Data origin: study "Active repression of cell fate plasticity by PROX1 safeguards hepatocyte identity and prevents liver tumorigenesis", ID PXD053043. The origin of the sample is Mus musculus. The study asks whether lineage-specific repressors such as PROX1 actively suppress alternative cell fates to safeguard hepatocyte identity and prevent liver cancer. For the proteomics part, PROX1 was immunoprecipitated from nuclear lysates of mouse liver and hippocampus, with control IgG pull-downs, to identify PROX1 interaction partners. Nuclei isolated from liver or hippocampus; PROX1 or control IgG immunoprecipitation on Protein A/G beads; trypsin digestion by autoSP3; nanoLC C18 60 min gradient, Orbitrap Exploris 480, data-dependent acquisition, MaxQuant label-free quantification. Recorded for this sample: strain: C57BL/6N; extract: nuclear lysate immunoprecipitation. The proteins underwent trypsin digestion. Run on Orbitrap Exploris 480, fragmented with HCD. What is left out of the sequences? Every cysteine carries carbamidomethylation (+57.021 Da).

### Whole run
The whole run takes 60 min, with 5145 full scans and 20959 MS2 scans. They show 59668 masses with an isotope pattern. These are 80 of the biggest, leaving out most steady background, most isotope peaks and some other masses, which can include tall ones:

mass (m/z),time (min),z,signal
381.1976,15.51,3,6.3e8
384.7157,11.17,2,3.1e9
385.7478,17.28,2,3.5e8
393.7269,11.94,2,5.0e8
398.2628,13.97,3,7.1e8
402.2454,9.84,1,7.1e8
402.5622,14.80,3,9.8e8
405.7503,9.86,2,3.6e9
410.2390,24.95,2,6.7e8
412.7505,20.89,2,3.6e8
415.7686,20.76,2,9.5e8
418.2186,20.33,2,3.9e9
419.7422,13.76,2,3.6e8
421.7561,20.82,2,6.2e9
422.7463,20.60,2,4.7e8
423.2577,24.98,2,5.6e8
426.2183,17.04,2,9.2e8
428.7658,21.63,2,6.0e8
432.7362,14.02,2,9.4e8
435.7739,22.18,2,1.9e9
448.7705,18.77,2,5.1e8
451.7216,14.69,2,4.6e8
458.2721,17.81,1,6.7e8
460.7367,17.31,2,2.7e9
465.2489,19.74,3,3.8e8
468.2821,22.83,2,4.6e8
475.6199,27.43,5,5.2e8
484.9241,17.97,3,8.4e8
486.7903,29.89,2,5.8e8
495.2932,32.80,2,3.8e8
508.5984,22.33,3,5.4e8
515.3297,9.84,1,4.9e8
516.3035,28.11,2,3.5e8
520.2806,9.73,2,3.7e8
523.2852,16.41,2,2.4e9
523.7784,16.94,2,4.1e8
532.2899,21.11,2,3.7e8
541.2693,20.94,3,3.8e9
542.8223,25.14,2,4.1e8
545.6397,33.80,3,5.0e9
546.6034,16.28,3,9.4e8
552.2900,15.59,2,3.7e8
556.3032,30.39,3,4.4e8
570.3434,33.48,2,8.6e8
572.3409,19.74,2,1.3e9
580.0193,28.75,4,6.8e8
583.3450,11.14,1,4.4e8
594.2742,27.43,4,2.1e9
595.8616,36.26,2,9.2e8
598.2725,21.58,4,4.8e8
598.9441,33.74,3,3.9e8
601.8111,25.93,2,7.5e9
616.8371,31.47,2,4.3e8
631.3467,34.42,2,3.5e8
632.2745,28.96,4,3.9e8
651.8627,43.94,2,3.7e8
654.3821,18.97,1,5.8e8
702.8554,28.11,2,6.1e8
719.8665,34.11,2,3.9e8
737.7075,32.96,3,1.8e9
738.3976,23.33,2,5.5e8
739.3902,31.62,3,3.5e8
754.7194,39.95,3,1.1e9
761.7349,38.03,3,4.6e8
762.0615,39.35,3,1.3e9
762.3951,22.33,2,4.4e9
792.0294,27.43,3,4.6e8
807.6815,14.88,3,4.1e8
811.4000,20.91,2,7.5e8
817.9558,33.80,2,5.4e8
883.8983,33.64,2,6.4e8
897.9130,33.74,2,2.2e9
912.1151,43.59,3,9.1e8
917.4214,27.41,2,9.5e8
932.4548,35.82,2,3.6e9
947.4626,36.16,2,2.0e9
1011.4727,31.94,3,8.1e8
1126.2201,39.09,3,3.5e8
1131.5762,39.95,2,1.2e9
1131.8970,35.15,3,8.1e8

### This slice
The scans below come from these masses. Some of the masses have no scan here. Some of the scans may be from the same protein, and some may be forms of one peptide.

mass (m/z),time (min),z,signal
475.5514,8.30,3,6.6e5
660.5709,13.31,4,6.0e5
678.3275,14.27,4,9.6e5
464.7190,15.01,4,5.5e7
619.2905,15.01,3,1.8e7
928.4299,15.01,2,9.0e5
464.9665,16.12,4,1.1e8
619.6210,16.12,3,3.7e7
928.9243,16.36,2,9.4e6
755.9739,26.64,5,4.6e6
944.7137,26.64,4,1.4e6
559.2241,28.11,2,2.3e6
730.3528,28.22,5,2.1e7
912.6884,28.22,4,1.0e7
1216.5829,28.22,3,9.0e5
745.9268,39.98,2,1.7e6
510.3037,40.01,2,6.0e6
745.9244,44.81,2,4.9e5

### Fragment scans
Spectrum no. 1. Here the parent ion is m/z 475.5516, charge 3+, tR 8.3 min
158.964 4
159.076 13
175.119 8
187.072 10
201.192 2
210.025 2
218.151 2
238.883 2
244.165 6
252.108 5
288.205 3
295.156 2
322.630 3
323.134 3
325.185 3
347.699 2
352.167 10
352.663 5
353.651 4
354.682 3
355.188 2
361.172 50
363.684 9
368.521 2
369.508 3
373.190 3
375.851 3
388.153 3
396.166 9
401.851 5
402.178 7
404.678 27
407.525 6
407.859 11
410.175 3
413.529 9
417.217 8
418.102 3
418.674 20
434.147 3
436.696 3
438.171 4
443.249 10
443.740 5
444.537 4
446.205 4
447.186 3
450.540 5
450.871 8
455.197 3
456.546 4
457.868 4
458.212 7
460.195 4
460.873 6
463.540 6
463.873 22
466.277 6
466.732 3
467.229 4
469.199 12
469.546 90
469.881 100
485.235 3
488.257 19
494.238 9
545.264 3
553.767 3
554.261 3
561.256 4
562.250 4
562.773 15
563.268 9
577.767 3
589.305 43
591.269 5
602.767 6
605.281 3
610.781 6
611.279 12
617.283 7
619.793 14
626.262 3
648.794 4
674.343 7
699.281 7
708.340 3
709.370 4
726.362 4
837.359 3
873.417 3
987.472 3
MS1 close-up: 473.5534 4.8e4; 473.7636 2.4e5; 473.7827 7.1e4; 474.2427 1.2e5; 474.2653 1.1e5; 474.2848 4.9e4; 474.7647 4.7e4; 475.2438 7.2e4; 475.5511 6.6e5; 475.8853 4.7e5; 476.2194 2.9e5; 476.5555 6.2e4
Ion assignments: 175.119 = y1, 417.217 = y3, 488.257 = y4, 589.305 = y5, 295.156 = y5++, 726.362 = y6, 363.684 = y6++, 873.417 = y7, 987.472 = y8, 494.238 = y8++, 562.773 = y9++, 619.793 = y10++, 413.529 = y10+++, 456.546 = y11+++, 187.072 = b2, 438.171 = b4, 699.281 = b6, 418.674 = b7++, 469.199 = b8++, 708.340 = y6-H2O, 354.682 = y6-H2O++, 485.235 = y8-H2O++, 553.767 = y9-H2O++, 554.261 = y9-NH3++, 610.781 = y10-H2O++, 611.279 = y10-NH3++, 460.195 = b8-H2O++, 159.076 = a2, 410.175 = a4, 469.546 = prec-H2O+++, 469.881 = prec-NH3+++, 252.108 = internal NH
Top candidate: GENHNFHTANQR
Confidence in the match: firm

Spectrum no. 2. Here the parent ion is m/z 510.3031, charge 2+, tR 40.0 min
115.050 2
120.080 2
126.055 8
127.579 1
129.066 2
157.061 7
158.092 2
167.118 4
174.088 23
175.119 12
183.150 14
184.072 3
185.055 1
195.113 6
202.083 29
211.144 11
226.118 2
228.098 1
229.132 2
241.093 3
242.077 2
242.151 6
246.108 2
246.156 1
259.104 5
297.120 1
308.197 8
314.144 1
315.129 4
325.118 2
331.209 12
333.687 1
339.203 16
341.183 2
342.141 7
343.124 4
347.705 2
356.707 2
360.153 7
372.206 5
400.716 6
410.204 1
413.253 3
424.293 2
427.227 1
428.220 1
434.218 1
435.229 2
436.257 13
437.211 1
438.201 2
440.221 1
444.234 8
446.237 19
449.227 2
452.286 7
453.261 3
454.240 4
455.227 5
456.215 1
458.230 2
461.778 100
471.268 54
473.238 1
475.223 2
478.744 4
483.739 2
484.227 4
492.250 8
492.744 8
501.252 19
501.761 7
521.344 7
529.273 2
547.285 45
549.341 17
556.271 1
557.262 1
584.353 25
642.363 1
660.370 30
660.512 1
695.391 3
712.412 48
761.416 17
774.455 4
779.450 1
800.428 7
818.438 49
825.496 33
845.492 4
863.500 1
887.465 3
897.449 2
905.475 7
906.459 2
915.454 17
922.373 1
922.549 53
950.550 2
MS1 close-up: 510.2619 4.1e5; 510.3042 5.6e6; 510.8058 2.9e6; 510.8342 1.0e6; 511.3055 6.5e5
Ion assignments: 175.119 = y1, 246.156 = y2, 471.268 = y4, 584.353 = y5, 712.412 = y6, 356.707 = y6++, 825.496 = y7, 413.253 = y7++, 922.549 = y8, 461.778 = y8++, 195.113 = b2, 308.197 = b3, 436.257 = b4, 549.341 = b5, 774.455 = b7, 845.492 = b8, 158.092 = y1-NH3, 229.132 = y2-NH3, 454.240 = y4-NH3, 695.391 = y6-NH3, 453.261 = y8-NH3++, 167.118 = a2, 521.344 = a5, 183.150 = internal PL-CO, 211.144 = internal PL, 226.118 = internal PQ, 242.151 = internal LQ, 339.203 = internal PLQ, 452.286 = internal PLQI
Top candidate: PPLQIPQAR
Confidence in the match: firm

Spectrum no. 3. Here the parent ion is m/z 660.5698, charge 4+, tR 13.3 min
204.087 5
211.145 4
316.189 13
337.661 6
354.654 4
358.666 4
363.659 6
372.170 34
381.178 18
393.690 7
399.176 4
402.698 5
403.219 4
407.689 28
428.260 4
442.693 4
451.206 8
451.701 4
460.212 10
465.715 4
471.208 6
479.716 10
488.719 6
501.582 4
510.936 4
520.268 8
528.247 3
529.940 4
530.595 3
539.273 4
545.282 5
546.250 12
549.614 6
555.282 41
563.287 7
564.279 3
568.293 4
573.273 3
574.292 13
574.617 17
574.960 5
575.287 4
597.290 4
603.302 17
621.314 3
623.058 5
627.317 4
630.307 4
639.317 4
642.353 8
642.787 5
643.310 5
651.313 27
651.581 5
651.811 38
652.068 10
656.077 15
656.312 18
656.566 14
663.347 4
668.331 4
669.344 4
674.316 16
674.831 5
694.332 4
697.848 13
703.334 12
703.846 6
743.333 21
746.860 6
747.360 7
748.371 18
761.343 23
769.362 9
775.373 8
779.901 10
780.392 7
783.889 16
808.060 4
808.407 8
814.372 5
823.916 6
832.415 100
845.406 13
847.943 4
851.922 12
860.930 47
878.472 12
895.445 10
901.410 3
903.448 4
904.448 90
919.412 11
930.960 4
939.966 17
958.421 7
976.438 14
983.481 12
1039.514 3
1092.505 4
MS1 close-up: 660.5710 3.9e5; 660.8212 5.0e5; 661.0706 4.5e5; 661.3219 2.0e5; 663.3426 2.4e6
Ion assignments: 316.189 = y3, 403.219 = y4, 668.331 = y6, 878.472 = y8, 669.344 = y12++, 697.848 = y13++, 748.371 = y14++, 783.889 = y15++, 832.415 = y16++, 555.282 = y16+++, 860.930 = y17++, 574.292 = y17+++, 904.448 = y18++, 603.302 = y18+++, 939.966 = y19++, 983.481 = y20++, 546.250 = b5, 674.316 = b6, 337.661 = b6++, 761.343 = b7, 381.178 = b7++, 919.412 = b9, 460.212 = b9++, 976.438 = b10, 488.719 = b10++, 651.811 = b14++, 775.373 = b23+++, 845.406 = b25+++, 651.313 = y6-NH3, 563.287 = y10-H2O++, 823.916 = y16-NH3++, 851.922 = y17-H2O++, 895.445 = y18-H2O++, 930.960 = y19-H2O++, 528.247 = b5-H2O, 743.333 = b7-H2O, 372.170 = b7-H2O++, 814.372 = b8-H2O, 407.689 = b8-H2O++, 901.410 = b9-H2O, 451.206 = b9-H2O++, 451.701 = b9-NH3++, 958.421 = b10-H2O, 479.716 = b10-H2O++, 642.787 = b14-H2O++, 656.077 = prec-H2O++++, 656.312 = prec-NH3++++, 211.145 = internal PL, 656.566 = prec-NH3++++ M+1
Top candidate: KNSSEQSASGPATGGHHQPLHQSPLS
Confidence in the match: firm

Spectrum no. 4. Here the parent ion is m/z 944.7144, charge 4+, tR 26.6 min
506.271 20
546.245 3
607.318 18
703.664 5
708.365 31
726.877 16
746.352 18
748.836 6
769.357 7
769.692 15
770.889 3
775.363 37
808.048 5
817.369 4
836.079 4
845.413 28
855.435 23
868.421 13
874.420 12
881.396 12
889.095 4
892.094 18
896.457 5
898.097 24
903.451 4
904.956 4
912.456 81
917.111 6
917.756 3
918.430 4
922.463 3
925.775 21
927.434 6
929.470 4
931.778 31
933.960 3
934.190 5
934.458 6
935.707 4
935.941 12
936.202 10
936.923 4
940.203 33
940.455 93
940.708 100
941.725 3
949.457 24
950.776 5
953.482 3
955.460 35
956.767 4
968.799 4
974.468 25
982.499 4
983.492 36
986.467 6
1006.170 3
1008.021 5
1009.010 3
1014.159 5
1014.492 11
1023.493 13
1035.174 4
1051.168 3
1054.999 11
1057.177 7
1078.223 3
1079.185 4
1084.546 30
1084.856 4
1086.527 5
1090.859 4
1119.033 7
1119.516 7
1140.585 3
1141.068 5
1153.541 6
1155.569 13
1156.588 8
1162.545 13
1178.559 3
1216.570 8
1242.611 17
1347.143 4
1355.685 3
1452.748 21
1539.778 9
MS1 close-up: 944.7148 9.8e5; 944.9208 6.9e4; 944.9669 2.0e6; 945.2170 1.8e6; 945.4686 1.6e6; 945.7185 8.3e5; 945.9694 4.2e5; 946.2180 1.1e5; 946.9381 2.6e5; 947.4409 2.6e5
Compared with scan 3, this peptide measures about 1136.58 Da heavier. Shared peaks include that scan's b5, b23+++ and b25+++. Shifted by that mass: scan 3's y3 to 1452.748 (y14 here), y4 to 1539.778 (y15 here).
Ion assignments: 506.271 = y4, 607.318 = y5, 708.365 = y6, 855.435 = y7, 912.456 = y8, 983.492 = y9, 1084.546 = y10, 1155.569 = y11, 1242.611 = y12, 1355.685 = y13, 1452.748 = y14, 726.877 = y14++, 1539.778 = y15, 1008.021 = y19++, 1140.585 = y21++, 1178.559 = y35+++, 1216.570 = y36+++, 546.245 = b5, 748.836 = b16++, 817.369 = b17++, 881.396 = b18++, 986.467 = b20++, 1054.999 = b21++, 703.664 = b21+++, 1119.033 = b22++, 746.352 = b22+++, 1162.545 = b23++, 775.363 = b23+++, 845.413 = b25+++, 874.420 = b26+++, 898.097 = b27+++, 931.778 = b28+++, 955.460 = b29+++, 974.468 = b30+++, 1023.493 = b31+++, 1057.177 = b32+++, 1090.859 = b33+++, 1153.541 = b23-H2O++, 940.203 = prec-H2O++++, 940.455 = prec-NH3++++, 940.708 = prec-NH3++++ M+1
Top candidate: KNSSEQSASGPATGGHHQPLHQSPLSATAGFTTPSFR
Confidence in the match: firm

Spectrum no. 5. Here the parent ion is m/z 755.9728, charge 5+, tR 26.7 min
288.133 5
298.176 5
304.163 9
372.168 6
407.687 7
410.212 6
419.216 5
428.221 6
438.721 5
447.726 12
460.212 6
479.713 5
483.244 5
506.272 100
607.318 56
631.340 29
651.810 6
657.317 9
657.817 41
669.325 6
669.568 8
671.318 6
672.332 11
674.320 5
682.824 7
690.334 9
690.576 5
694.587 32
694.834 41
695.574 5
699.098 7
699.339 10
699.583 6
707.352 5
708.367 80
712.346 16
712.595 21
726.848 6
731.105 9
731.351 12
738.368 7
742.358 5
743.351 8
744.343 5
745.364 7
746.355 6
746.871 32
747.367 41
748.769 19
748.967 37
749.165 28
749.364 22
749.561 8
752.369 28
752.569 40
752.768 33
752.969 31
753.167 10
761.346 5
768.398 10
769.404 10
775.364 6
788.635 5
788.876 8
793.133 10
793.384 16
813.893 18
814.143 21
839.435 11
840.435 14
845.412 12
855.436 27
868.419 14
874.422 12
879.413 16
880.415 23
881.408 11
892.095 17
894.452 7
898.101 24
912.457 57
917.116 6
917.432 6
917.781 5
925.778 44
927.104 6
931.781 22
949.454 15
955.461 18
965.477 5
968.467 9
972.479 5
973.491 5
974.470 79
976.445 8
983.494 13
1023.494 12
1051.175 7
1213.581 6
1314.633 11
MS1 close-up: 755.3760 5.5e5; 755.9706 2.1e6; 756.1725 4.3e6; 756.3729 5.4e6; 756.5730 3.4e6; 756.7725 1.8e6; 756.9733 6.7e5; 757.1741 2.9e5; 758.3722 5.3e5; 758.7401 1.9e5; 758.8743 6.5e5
Same neutral mass as scan 4, in a different charge state and at about the same time. The peaks in common include that scan's b30+++, b31+++, y4, y5, y6, y7, y8 and y9.
Ion assignments: 506.272 = y4, 607.318 = y5, 304.163 = y5++, 708.367 = y6, 855.436 = y7, 428.221 = y7++, 912.457 = y8, 983.494 = y9, 674.320 = b6, 761.346 = b7, 460.212 = b9++, 976.445 = b10, 651.810 = b14++, 881.408 = b18++, 746.355 = b22+++, 775.364 = b23+++, 845.412 = b25+++, 874.422 = b26+++, 898.101 = b27+++, 931.781 = b28+++, 955.461 = b29+++, 974.470 = b30+++, 1023.494 = b31+++, 419.216 = y7-H2O++, 894.452 = y8-H2O, 447.726 = y8-H2O++, 965.477 = y9-H2O, 483.244 = y9-H2O++, 372.168 = b7-H2O++, 407.687 = b8-H2O++, 479.713 = b10-H2O++, 671.318 = b15-H2O++, 752.369 = prec-H2O^5, 752.569 = prec-NH3^5, 298.176 = internal SPL, 752.768 = prec-NH3^5 M+1, 752.969 = prec-NH3^5 M+2, 753.167 = prec-NH3^5 M+3
Top candidate: KNSSEQSASGPATGGHHQPLHQSPLSATAGFTTPSFR
Confidence in the match: good

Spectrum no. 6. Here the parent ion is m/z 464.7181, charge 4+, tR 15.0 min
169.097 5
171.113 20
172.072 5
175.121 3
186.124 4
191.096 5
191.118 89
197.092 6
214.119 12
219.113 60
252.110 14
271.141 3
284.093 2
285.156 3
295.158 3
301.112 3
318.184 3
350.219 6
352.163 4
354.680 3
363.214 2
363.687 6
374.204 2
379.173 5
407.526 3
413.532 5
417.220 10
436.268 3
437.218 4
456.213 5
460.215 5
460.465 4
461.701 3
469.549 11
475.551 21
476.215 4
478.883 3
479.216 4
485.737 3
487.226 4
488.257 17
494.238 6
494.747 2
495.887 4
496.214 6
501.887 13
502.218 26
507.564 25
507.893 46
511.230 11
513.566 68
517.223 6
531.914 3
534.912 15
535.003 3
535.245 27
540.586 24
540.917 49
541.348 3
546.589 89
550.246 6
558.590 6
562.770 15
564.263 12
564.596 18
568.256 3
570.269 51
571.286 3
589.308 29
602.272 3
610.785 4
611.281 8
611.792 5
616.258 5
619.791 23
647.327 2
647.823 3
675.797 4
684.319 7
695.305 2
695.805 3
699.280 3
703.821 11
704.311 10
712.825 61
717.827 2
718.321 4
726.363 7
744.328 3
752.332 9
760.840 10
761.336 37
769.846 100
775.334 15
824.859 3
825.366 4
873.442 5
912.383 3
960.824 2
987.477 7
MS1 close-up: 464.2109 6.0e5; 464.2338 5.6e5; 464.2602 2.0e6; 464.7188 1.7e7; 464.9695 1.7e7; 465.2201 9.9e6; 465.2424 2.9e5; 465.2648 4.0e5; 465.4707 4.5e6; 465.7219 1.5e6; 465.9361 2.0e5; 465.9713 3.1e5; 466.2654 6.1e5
Against scan 1, the neutral mass is about 431.21 Da heavier. Shared peaks include that scan's y5++, y6, y6++, y8, y8++, y9++, y10++ and y10+++.
Ion assignments: 175.121 = y1, 417.220 = y3, 488.257 = y4, 589.308 = y5, 295.158 = y5++, 726.363 = y6, 363.687 = y6++, 873.442 = y7, 437.218 = y7++, 987.477 = y8, 494.238 = y8++, 562.770 = y9++, 619.791 = y10++, 413.532 = y10+++, 684.319 = y11++, 712.825 = y12++, 475.551 = y12+++, 769.846 = y13++, 513.566 = y13+++, 546.589 = y14+++, 570.269 = y15+++, 219.113 = b2, 318.184 = b3, 571.286 = y5-H2O, 354.680 = y6-H2O++, 485.737 = y8-NH3++, 610.785 = y10-H2O++, 611.281 = y10-NH3++, 703.821 = y12-H2O++, 704.311 = y12-NH3++, 760.840 = y13-H2O++, 761.336 = y13-NH3++, 675.797 = b12-H2O++, 191.118 = a2, 460.215 = prec-H2O++++, 460.465 = prec-NH3++++, 171.113 = internal AV, 172.072 = internal NG, 186.124 = internal VN-CO, 214.119 = internal VN, 252.110 = internal NH, 271.141 = internal VNG, 285.156 = internal AVN, 301.112 = internal NGE
Top candidate: FAVNGENHNFHTANQR
Confidence in the match: firm

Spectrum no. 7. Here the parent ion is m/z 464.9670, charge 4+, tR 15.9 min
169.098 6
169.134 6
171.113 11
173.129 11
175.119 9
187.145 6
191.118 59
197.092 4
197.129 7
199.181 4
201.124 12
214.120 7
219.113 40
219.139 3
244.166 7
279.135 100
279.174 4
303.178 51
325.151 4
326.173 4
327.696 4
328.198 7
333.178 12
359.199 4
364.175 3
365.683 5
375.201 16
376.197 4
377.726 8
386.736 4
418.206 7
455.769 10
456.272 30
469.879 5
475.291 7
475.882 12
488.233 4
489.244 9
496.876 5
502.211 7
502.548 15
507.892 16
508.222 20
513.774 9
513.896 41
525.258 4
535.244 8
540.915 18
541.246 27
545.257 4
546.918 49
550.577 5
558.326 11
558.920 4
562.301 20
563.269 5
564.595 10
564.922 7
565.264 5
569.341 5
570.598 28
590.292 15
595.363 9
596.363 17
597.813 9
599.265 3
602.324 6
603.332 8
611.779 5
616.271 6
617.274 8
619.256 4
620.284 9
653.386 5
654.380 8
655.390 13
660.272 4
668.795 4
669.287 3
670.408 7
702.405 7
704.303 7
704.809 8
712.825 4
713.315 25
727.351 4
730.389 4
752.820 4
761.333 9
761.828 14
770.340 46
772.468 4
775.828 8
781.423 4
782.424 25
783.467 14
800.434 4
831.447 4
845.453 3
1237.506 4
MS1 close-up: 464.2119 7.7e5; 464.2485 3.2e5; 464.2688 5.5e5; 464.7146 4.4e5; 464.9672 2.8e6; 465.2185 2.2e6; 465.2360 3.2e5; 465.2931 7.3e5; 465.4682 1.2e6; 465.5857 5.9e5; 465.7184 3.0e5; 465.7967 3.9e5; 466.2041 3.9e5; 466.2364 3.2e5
Compared with scan 6, this peptide measures about 1.00 Da heavier. Recurring here: that scan's b2 and y1. Shifted by that mass, divided by the ion's charge: that scan's y3 to 418.206, y5 to 590.292, y6 to 727.351, y6++ to 364.175, y9++ to 563.269.
Ion assignments: 175.119 = y1, 303.178 = y2, 418.206 = y3, 590.292 = y5, 727.351 = y6, 364.175 = y6++, 563.269 = y9++, 620.284 = y10++, 713.315 = y12++, 475.882 = y12+++, 770.340 = y13++, 513.896 = y13+++, 546.918 = y14+++, 570.598 = y15+++, 219.113 = b2, 489.244 = b5, 611.779 = y10-NH3++, 704.809 = y12-NH3++, 761.333 = y13-H2O++, 761.828 = y13-NH3++, 191.118 = a2
Top candidate: FAVNGENHNFHTAN[Deamidated]QR
Confidence in the match: firm

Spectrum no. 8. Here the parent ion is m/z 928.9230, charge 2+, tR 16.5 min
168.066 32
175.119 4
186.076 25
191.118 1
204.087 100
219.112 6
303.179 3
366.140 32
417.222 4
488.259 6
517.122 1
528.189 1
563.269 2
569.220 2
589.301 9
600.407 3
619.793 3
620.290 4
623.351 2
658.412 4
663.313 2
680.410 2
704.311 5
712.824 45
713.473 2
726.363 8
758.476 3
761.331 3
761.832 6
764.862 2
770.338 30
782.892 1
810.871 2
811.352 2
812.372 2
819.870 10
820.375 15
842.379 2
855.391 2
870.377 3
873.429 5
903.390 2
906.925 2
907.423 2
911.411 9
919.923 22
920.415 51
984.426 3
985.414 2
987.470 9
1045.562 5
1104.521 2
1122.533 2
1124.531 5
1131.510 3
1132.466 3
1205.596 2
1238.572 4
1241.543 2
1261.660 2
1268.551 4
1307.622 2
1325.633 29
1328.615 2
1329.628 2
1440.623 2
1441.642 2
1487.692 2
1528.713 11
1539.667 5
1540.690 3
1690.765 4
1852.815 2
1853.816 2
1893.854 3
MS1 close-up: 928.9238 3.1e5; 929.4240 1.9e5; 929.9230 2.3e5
Same neutral mass as scan 7, at another charge. A modification may sit on another residue here, which would move the fragments between the two sites. The peaks in common include that scan's b2, y1, y2 and y13++.
Ion assignments: 175.119 = y1, 303.179 = y2, 417.222 = y3, 488.259 = y4, 589.301 = y5, 726.363 = y6, 873.429 = y7, 987.470 = y8, 1124.531 = y9, 1238.572 = y10, 619.793 = y10++, 712.824 = y12++, 1539.667 = y13, 770.338 = y13++, 819.870 = y14++, 855.391 = y15++, 219.112 = b2, 870.377 = b8, 984.426 = b9, 1268.551 = b11, 1440.623 = b13, 704.311 = y12-NH3++, 761.331 = y13-H2O++, 761.832 = y13-NH3++, 810.871 = y14-H2O++, 811.352 = y14-NH3++, 191.118 = a2, 842.379 = a8, 919.923 = prec-H2O++, 920.415 = prec-NH3++, 620.290 = y10++ M+1, 820.375 = y14++ M+1
Top candidate: FAVN[Deamidated]GENHNFHTANQR
Confidence in the match: firm

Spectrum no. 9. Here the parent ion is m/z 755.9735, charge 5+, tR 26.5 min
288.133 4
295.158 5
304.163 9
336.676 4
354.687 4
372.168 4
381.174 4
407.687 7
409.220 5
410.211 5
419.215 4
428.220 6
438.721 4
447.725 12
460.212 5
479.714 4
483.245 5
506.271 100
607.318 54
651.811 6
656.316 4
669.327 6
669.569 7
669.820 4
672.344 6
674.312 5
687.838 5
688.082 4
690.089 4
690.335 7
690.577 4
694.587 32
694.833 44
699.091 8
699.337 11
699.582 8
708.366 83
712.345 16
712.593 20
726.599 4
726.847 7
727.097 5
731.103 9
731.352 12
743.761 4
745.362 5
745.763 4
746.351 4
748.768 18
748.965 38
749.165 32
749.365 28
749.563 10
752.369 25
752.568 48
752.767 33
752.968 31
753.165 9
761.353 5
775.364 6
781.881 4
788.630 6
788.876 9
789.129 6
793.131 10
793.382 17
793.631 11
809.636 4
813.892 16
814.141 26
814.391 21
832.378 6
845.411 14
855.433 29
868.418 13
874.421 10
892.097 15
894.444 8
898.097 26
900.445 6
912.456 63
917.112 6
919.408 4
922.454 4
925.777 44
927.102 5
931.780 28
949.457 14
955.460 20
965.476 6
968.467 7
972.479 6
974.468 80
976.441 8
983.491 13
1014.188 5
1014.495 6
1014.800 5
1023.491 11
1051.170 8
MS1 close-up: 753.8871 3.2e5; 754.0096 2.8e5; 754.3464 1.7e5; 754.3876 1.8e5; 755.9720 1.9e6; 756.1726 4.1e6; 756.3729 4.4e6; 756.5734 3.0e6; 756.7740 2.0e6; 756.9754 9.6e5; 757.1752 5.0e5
The same neutral mass as scan 4, at another charge and at about the same time. Shared peaks include that scan's b30+++, b31+++, y4, y5, y6, y7, y8 and y9.
Ion assignments: 409.220 = y3, 506.271 = y4, 607.318 = y5, 304.163 = y5++, 708.366 = y6, 354.687 = y6++, 855.433 = y7, 428.220 = y7++, 912.456 = y8, 983.491 = y9, 672.344 = y19+++, 674.312 = b6, 381.174 = b7++, 832.378 = b8, 919.408 = b9, 460.212 = b9++, 976.441 = b10, 746.351 = b22+++, 775.364 = b23+++, 845.411 = b25+++, 874.421 = b26+++, 898.097 = b27+++, 931.780 = b28+++, 955.460 = b29+++, 974.468 = b30+++, 1023.491 = b31+++, 295.158 = y5-H2O++, 419.215 = y7-H2O++, 894.444 = y8-H2O, 447.725 = y8-H2O++, 965.476 = y9-H2O, 483.245 = y9-H2O++, 372.168 = b7-H2O++, 407.687 = b8-H2O++, 479.714 = b10-H2O++, 752.369 = prec-H2O^5, 752.568 = prec-NH3^5, 752.767 = prec-NH3^5 M+1, 752.968 = prec-NH3^5 M+2, 753.165 = prec-NH3^5 M+3
Top candidate: KNSSEQSASGPATGGHHQPLHQSPLSATAGFTTPSFR
Confidence in the match: firm

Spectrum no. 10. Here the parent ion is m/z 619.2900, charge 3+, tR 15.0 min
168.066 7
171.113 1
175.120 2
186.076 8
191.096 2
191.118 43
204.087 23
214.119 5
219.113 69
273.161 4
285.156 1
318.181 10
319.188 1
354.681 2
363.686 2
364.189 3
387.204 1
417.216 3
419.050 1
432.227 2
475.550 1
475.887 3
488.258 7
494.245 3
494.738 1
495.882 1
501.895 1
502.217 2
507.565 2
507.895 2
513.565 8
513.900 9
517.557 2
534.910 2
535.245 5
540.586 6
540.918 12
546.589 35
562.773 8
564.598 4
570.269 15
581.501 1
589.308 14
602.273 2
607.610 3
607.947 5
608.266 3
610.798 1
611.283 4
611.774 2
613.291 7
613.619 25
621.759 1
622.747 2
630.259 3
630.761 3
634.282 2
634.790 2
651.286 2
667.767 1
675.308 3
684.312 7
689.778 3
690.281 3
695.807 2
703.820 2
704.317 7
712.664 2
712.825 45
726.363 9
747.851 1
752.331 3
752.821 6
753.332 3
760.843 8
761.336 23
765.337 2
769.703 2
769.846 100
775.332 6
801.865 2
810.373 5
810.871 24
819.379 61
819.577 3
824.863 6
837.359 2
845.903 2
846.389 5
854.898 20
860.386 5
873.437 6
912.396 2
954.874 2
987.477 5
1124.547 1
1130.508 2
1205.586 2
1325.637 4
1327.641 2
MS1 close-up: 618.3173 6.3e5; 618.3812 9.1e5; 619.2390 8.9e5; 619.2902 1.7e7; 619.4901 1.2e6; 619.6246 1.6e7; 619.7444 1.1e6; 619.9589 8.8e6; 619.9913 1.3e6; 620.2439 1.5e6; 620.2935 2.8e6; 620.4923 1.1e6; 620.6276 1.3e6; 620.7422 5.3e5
Same neutral mass as scan 6, in a different charge state and at about the same time. Recurring here: that scan's y8++, y9++, y11++, y12++, y13++, y13+++, y14+++ and y15+++.
Ion assignments: 175.120 = y1, 417.216 = y3, 488.258 = y4, 589.308 = y5, 726.363 = y6, 363.686 = y6++, 873.437 = y7, 987.477 = y8, 494.245 = y8++, 1124.547 = y9, 562.773 = y9++, 684.312 = y11++, 712.825 = y12++, 769.846 = y13++, 513.565 = y13+++, 819.379 = y14++, 546.589 = y14+++, 854.898 = y15++, 570.269 = y15+++, 219.113 = b2, 318.181 = b3, 432.227 = b4, 1130.508 = b10, 634.282 = b11++, 354.681 = y6-H2O++, 611.283 = y10-NH3++, 675.308 = y11-H2O++, 703.820 = y12-H2O++, 704.317 = y12-NH3++, 760.843 = y13-H2O++, 761.336 = y13-NH3++, 810.373 = y14-H2O++, 810.871 = y14-NH3++, 845.903 = y15-H2O++, 846.389 = y15-NH3++, 191.118 = a2, 613.291 = prec-H2O+++, 613.619 = prec-NH3+++, 171.113 = internal AV, 214.119 = internal VN, 285.156 = internal AVN, 513.900 = y13+++ M+1, 634.790 = b11++ M+1
Top candidate: FAVNGENHNFHTANQR
Confidence in the match: firm

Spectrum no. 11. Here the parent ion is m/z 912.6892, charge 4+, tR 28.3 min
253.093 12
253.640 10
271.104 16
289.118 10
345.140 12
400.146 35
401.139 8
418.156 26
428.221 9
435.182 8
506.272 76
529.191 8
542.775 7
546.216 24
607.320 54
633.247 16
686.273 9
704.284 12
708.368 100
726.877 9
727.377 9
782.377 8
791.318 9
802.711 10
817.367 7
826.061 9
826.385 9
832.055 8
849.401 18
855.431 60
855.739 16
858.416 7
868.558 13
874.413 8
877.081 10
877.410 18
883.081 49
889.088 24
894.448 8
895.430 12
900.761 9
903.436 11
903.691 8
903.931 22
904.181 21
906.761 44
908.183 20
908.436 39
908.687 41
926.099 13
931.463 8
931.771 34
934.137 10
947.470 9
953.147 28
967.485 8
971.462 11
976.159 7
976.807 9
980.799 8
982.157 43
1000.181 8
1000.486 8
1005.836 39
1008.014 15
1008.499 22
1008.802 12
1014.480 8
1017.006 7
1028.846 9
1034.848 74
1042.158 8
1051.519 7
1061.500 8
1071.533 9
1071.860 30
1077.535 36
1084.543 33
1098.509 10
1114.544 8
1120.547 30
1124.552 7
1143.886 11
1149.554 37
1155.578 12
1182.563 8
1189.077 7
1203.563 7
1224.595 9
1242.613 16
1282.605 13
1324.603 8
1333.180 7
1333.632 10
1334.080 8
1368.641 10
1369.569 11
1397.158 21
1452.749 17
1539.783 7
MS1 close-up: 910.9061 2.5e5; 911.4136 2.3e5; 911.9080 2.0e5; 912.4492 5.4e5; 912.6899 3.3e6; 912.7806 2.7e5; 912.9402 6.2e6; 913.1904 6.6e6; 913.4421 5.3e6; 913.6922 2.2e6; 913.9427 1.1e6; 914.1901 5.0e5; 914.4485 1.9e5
Compared with scan 5, the neutral mass is about 128.10 Da lighter. Shared peaks include scan 5's y4, y5, y6, y7 and y7++. Shifted by that mass, divided by the ion's charge: that scan's b6 to 546.216 (b5 here), b7 to 633.247 (b6 here), b25+++ to 802.711 (b24+++ here), b28+++ to 889.088 (b27+++ here), b30+++ to 931.771 (b29+++ here).
Ion assignments: 506.272 = y4, 253.640 = y4++, 607.320 = y5, 708.368 = y6, 855.431 = y7, 428.221 = y7++, 1084.543 = y10, 542.775 = y10++, 1155.578 = y11, 1242.613 = y12, 1452.749 = y14, 726.877 = y14++, 1539.783 = y15, 1008.014 = y19++, 934.137 = y27+++, 953.147 = y28+++, 982.157 = y29+++, 1005.836 = y30+++, 1034.848 = y31+++, 1077.535 = y32+++, 1120.547 = y33+++, 1149.554 = y34+++, 289.118 = b3, 418.156 = b4, 546.216 = b5, 633.247 = b6, 704.284 = b7, 791.318 = b8, 1098.509 = b22++, 1203.563 = b24++, 802.711 = b24+++, 1282.605 = b26++, 889.088 = b27+++, 1368.641 = b28++, 1397.158 = b29++, 931.771 = b29+++, 980.799 = b30+++, 1014.480 = b31+++, 894.448 = y8-H2O, 895.430 = y8-NH3, 1224.595 = y12-H2O, 271.104 = b3-H2O, 400.146 = b4-H2O, 529.191 = b5-NH3, 686.273 = b7-H2O, 1324.603 = b27-NH3++, 908.183 = prec-H2O++++, 908.436 = prec-NH3++++, 345.140 = internal SEQ, 727.377 = y14++ M+1, 908.687 = prec-NH3++++ M+1
Top candidate: NSSEQSASGPATGGHHQPLHQSPLSATAGFTTPSFR
Confidence in the match: firm

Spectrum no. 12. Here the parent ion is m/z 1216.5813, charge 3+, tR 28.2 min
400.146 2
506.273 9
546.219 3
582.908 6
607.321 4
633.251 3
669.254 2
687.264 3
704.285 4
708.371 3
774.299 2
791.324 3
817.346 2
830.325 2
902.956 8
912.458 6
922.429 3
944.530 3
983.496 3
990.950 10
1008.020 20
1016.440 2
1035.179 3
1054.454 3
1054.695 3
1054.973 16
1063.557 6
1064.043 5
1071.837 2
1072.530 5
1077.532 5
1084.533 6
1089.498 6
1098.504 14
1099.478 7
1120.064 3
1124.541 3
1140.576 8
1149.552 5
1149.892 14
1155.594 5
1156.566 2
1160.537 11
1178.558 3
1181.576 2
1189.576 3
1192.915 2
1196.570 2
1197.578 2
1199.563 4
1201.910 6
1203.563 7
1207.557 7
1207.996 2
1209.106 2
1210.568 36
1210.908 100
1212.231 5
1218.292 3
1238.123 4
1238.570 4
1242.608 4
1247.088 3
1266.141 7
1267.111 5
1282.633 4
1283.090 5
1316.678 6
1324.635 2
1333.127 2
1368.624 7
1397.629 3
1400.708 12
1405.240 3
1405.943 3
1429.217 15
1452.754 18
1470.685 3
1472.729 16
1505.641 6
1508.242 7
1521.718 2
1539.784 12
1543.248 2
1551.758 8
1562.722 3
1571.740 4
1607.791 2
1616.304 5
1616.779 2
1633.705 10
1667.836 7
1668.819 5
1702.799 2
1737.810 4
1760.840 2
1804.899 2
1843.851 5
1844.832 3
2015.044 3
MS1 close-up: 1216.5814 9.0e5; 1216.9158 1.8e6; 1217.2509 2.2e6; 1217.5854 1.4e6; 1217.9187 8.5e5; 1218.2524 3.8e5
The same neutral mass as scan 11, at another charge and at about the same time. Recurring here: that scan's y6, y10, y11, y12, y14, y15, y19++ and y34+++.
Ion assignments: 506.273 = y4, 607.321 = y5, 708.371 = y6, 912.458 = y8, 983.496 = y9, 1084.533 = y10, 1155.594 = y11, 1242.608 = y12, 1452.754 = y14, 1539.784 = y15, 1667.836 = y16, 1804.899 = y17, 902.956 = y17++, 2015.044 = y19, 1008.020 = y19++, 1140.576 = y21++, 1209.106 = y22++, 1266.141 = y24++, 1316.678 = y25++, 1400.708 = y27++, 1429.217 = y28++, 1472.729 = y29++, 1508.242 = y30++, 1551.758 = y31++, 1149.552 = y34+++, 546.219 = b5, 633.251 = b6, 704.285 = b7, 791.324 = b8, 1016.440 = b11, 1505.641 = b16, 1633.705 = b17, 817.346 = b17++, 1843.851 = b19, 922.429 = b19++, 990.950 = b20++, 1054.973 = b21++, 1098.504 = b22++, 1203.563 = b24++, 1247.088 = b25++, 1333.127 = b27++, 1368.624 = b28++, 1470.685 = b30++, 1571.740 = b32++, 1063.557 = y20-NH3++, 1543.248 = y31-NH3++, 400.146 = b4-H2O, 687.264 = b7-NH3, 774.299 = b8-NH3, 830.325 = b9-H2O, 1099.478 = b12-H2O, 1089.498 = b22-H2O++, 1238.570 = b25-NH3++, 1562.722 = b32-H2O++, 1210.568 = prec-H2O+++, 1210.908 = prec-NH3+++, 1149.892 = y34+++ M+1
Top candidate: NSSEQSASGPATGGHHQPLHQSPLSATAGFTTPSFR
Confidence in the match: firm

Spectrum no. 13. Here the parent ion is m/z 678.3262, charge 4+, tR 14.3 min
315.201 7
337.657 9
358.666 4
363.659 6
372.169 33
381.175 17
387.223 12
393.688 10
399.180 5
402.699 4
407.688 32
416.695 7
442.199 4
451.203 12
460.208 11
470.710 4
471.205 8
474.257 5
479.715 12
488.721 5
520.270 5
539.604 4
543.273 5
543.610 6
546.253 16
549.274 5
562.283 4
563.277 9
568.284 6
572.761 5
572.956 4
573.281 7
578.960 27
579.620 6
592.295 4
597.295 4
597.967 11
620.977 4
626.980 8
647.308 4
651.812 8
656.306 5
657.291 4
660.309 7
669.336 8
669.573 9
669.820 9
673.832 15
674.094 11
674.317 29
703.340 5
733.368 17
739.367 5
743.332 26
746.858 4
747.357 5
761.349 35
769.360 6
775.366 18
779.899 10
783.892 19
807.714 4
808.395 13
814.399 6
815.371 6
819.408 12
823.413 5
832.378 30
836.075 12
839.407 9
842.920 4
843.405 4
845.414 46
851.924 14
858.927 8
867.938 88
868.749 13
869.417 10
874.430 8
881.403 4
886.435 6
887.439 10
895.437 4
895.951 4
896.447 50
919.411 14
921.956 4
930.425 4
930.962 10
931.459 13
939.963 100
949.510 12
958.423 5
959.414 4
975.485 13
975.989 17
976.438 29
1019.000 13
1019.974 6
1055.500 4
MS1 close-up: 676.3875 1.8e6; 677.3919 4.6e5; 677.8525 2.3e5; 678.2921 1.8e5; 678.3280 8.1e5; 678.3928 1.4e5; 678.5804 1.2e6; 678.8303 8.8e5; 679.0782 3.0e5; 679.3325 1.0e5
Relative to scan 3, the neutral mass is about 71.03 Da heavier. Recurring here: that scan's b7, b7++, b9, b9++, b10, b10++, b23+++ and b25+++. Moved by the same mass, divided by the ion's charge: scan 3's y3 to 387.223 (y4 here), y4 to 474.257 (y5 here), y6 to 739.367 (y7 here), y8 to 949.510 (y9 here), y13++ to 733.368 (y14++ here).
Ion assignments: 387.223 = y4, 474.257 = y5, 739.367 = y7, 949.510 = y9, 733.368 = y14++, 783.892 = y15++, 819.408 = y16++, 867.938 = y17++, 578.960 = y17+++, 896.447 = y18++, 597.967 = y18+++, 939.963 = y19++, 626.980 = y19+++, 975.485 = y20++, 1019.000 = y21++, 546.253 = b5, 674.317 = b6, 337.657 = b6++, 761.349 = b7, 381.175 = b7++, 832.378 = b8, 416.695 = b8++, 919.411 = b9, 460.208 = b9++, 976.438 = b10, 488.721 = b10++, 572.761 = b12++, 881.403 = b18++, 775.366 = b23+++, 807.714 = b24+++, 845.414 = b25+++, 874.430 = b26+++, 858.927 = y17-H2O++, 887.439 = y18-H2O++, 930.962 = y19-H2O++, 931.459 = y19-NH3++, 656.306 = b6-H2O, 657.291 = b6-NH3, 743.332 = b7-H2O, 372.169 = b7-H2O++, 407.688 = b8-H2O++, 451.203 = b9-H2O++, 958.423 = b10-H2O, 959.414 = b10-NH3, 479.715 = b10-H2O++, 673.832 = prec-H2O++++, 975.989 = y20++ M+1
Top candidate: KNSSEQSASGPATGGHHQPLHQSPLSA
Confidence in the match: firm

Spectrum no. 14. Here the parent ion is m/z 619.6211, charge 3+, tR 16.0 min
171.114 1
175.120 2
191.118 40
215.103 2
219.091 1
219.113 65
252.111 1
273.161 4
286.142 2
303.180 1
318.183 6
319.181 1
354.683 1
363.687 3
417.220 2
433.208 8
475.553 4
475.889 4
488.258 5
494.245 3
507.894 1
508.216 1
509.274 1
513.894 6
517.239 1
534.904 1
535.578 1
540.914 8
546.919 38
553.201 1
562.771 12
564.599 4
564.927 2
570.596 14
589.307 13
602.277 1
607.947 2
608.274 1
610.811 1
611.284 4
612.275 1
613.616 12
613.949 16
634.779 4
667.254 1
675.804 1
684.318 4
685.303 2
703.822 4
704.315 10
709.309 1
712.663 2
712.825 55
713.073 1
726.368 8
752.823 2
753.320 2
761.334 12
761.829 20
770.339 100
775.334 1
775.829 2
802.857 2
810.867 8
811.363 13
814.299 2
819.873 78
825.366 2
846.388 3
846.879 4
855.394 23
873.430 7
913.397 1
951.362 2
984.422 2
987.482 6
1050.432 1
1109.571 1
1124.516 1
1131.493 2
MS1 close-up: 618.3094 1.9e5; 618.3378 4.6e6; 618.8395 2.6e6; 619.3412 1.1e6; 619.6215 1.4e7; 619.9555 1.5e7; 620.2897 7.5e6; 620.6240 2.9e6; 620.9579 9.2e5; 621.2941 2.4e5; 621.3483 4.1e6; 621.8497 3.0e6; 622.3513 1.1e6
Same neutral mass as scan 7, at another charge and at about the same time. A modification may sit on another residue here, which would move the fragments between the two sites. Recurring here: that scan's b2, y1, y2, y13++, y13+++, y14+++ and y15+++.
Ion assignments: 175.120 = y1, 303.180 = y2, 417.220 = y3, 488.258 = y4, 589.307 = y5, 726.368 = y6, 363.687 = y6++, 873.430 = y7, 987.482 = y8, 494.245 = y8++, 562.771 = y9++, 684.318 = y11++, 712.825 = y12++, 770.339 = y13++, 513.894 = y13+++, 819.873 = y14++, 546.919 = y14+++, 855.394 = y15++, 570.596 = y15+++, 219.113 = b2, 318.183 = b3, 433.208 = b4, 984.422 = b9, 1131.493 = b10, 634.779 = b11++, 685.303 = b12++, 354.683 = y6-H2O++, 611.284 = y10-NH3++, 675.804 = y11-NH3++, 703.822 = y12-H2O++, 704.315 = y12-NH3++, 761.334 = y13-H2O++, 761.829 = y13-NH3++, 810.867 = y14-H2O++, 811.363 = y14-NH3++, 846.388 = y15-H2O++, 846.879 = y15-NH3++, 191.118 = a2, 613.616 = prec-H2O+++, 613.949 = prec-NH3+++, 171.114 = internal AV, 215.103 = internal VN[Deamidated], 252.111 = internal NH, 286.142 = internal AVN[Deamidated]
Top candidate: FAVN[Deamidated]GENHNFHTANQR
Confidence in the match: firm

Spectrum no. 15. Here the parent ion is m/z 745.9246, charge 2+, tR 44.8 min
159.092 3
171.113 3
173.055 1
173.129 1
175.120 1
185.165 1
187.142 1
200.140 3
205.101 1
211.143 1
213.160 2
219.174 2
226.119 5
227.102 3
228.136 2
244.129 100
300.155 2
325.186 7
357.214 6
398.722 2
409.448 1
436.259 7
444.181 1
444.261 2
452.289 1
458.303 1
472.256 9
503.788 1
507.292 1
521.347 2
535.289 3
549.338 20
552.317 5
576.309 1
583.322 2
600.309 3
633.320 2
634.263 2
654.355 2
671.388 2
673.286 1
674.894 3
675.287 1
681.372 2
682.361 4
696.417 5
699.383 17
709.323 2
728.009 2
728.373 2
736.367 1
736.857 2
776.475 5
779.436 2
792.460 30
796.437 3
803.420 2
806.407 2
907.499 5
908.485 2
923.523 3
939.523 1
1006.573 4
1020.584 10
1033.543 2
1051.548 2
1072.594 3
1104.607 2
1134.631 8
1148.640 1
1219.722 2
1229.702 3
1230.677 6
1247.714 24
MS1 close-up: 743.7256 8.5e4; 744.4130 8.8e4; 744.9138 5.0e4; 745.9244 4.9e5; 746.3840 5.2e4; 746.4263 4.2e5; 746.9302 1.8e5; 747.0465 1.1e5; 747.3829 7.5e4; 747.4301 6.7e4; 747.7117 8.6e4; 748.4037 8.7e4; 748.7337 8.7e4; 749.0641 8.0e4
Ion assignments: 244.129 = y2, 357.214 = y3, 792.460 = y7, 939.523 = y8, 228.136 = b2, 325.186 = b3, 552.317 = b5, 699.383 = b6, 796.437 = b7, 1006.573 = b9, 1134.631 = b10, 1247.714 = b11, 226.119 = y2-H2O, 227.102 = y2-NH3, 535.289 = b5-NH3, 681.372 = b6-H2O, 682.361 = b6-NH3, 1229.702 = b11-H2O, 1230.677 = b11-NH3, 200.140 = a2, 671.388 = a6, 1219.722 = a11, 211.143 = internal PL, 436.259 = internal PPLQ, 452.289 = internal PLQI, 472.256 = internal PQVF, 549.338 = internal PPLQI
Top candidate: QVPQVFPPLQIPQ
Confidence in the match: firm

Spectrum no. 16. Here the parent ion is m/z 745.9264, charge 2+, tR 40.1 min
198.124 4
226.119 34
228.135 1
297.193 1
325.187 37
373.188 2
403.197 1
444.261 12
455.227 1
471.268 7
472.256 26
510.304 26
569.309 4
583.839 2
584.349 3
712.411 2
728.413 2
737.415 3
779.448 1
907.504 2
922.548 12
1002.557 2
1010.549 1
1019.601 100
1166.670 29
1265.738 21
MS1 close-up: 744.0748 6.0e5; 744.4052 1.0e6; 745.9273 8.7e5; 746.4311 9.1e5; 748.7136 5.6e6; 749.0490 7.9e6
Relative to scan 2, the neutral mass is about 471.25 Da heavier. The two peak together, so the shorter may have broken off the longer in the ion source. The peaks in common include scan 2's y4, y5, y6 and y8. Shifted by that mass: that scan's b3 to 779.448 (b7 here), b4 to 907.504 (b8 here).
Ion assignments: 471.268 = y4, 584.349 = y5, 712.411 = y6, 922.548 = y8, 1019.601 = y9, 510.304 = y9++, 1166.670 = y10, 583.839 = y10++, 1265.738 = y11, 226.119 = b2, 325.187 = b3, 472.256 = b4, 569.309 = b5, 779.448 = b7, 907.504 = b8, 455.227 = b4-NH3, 198.124 = a2, 297.193 = a3, 444.261 = a4, 737.415 = prec-NH3++, 228.135 = internal QV
Top candidate: PQVFPPLQIPQAR
Confidence in the match: firm

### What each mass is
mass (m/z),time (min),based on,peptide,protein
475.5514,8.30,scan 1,GENHNFHTANQR,Prox1
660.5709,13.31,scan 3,KNSSEQSASGPATGGHHQPLHQSPLS,Prox1
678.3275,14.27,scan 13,KNSSEQSASGPATGGHHQPLHQSPLSA,Prox1
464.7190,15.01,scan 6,FAVNGENHNFHTANQR,Prox1
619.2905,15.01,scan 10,FAVNGENHNFHTANQR,Prox1
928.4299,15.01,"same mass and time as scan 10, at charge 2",FAVNGENHNFHTANQR,Prox1
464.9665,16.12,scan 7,FAVNGENHNFHTAN[Deamidated]QR,Prox1
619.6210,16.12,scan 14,FAVN[Deamidated]GENHNFHTANQR,Prox1
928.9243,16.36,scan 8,FAVN[Deamidated]GENHNFHTANQR,Prox1
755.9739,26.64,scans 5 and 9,KNSSEQSASGPATGGHHQPLHQSPLSATAGFTTPSFR,Prox1
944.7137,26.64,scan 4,KNSSEQSASGPATGGHHQPLHQSPLSATAGFTTPSFR,Prox1
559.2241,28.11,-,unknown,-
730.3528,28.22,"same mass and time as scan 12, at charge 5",NSSEQSASGPATGGHHQPLHQSPLSATAGFTTPSFR,Prox1
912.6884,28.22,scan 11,NSSEQSASGPATGGHHQPLHQSPLSATAGFTTPSFR,Prox1
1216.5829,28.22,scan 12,NSSEQSASGPATGGHHQPLHQSPLSATAGFTTPSFR,Prox1
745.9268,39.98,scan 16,PQVFPPLQIPQAR,Prox1
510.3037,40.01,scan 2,PPLQIPQAR,Prox1
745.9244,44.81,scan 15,QVPQVFPPLQIPQ,Prox1

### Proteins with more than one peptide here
- Scans 1, 2, 3, 4, 5, 6, 7, 8, 9, 10, 11, 12, 13, 14, 15 and 16: 9 peptides of Prospero homeobox protein 1 (Prox1, P48437). These scans cover residues 378-408 and 445-481 of its 737 residues.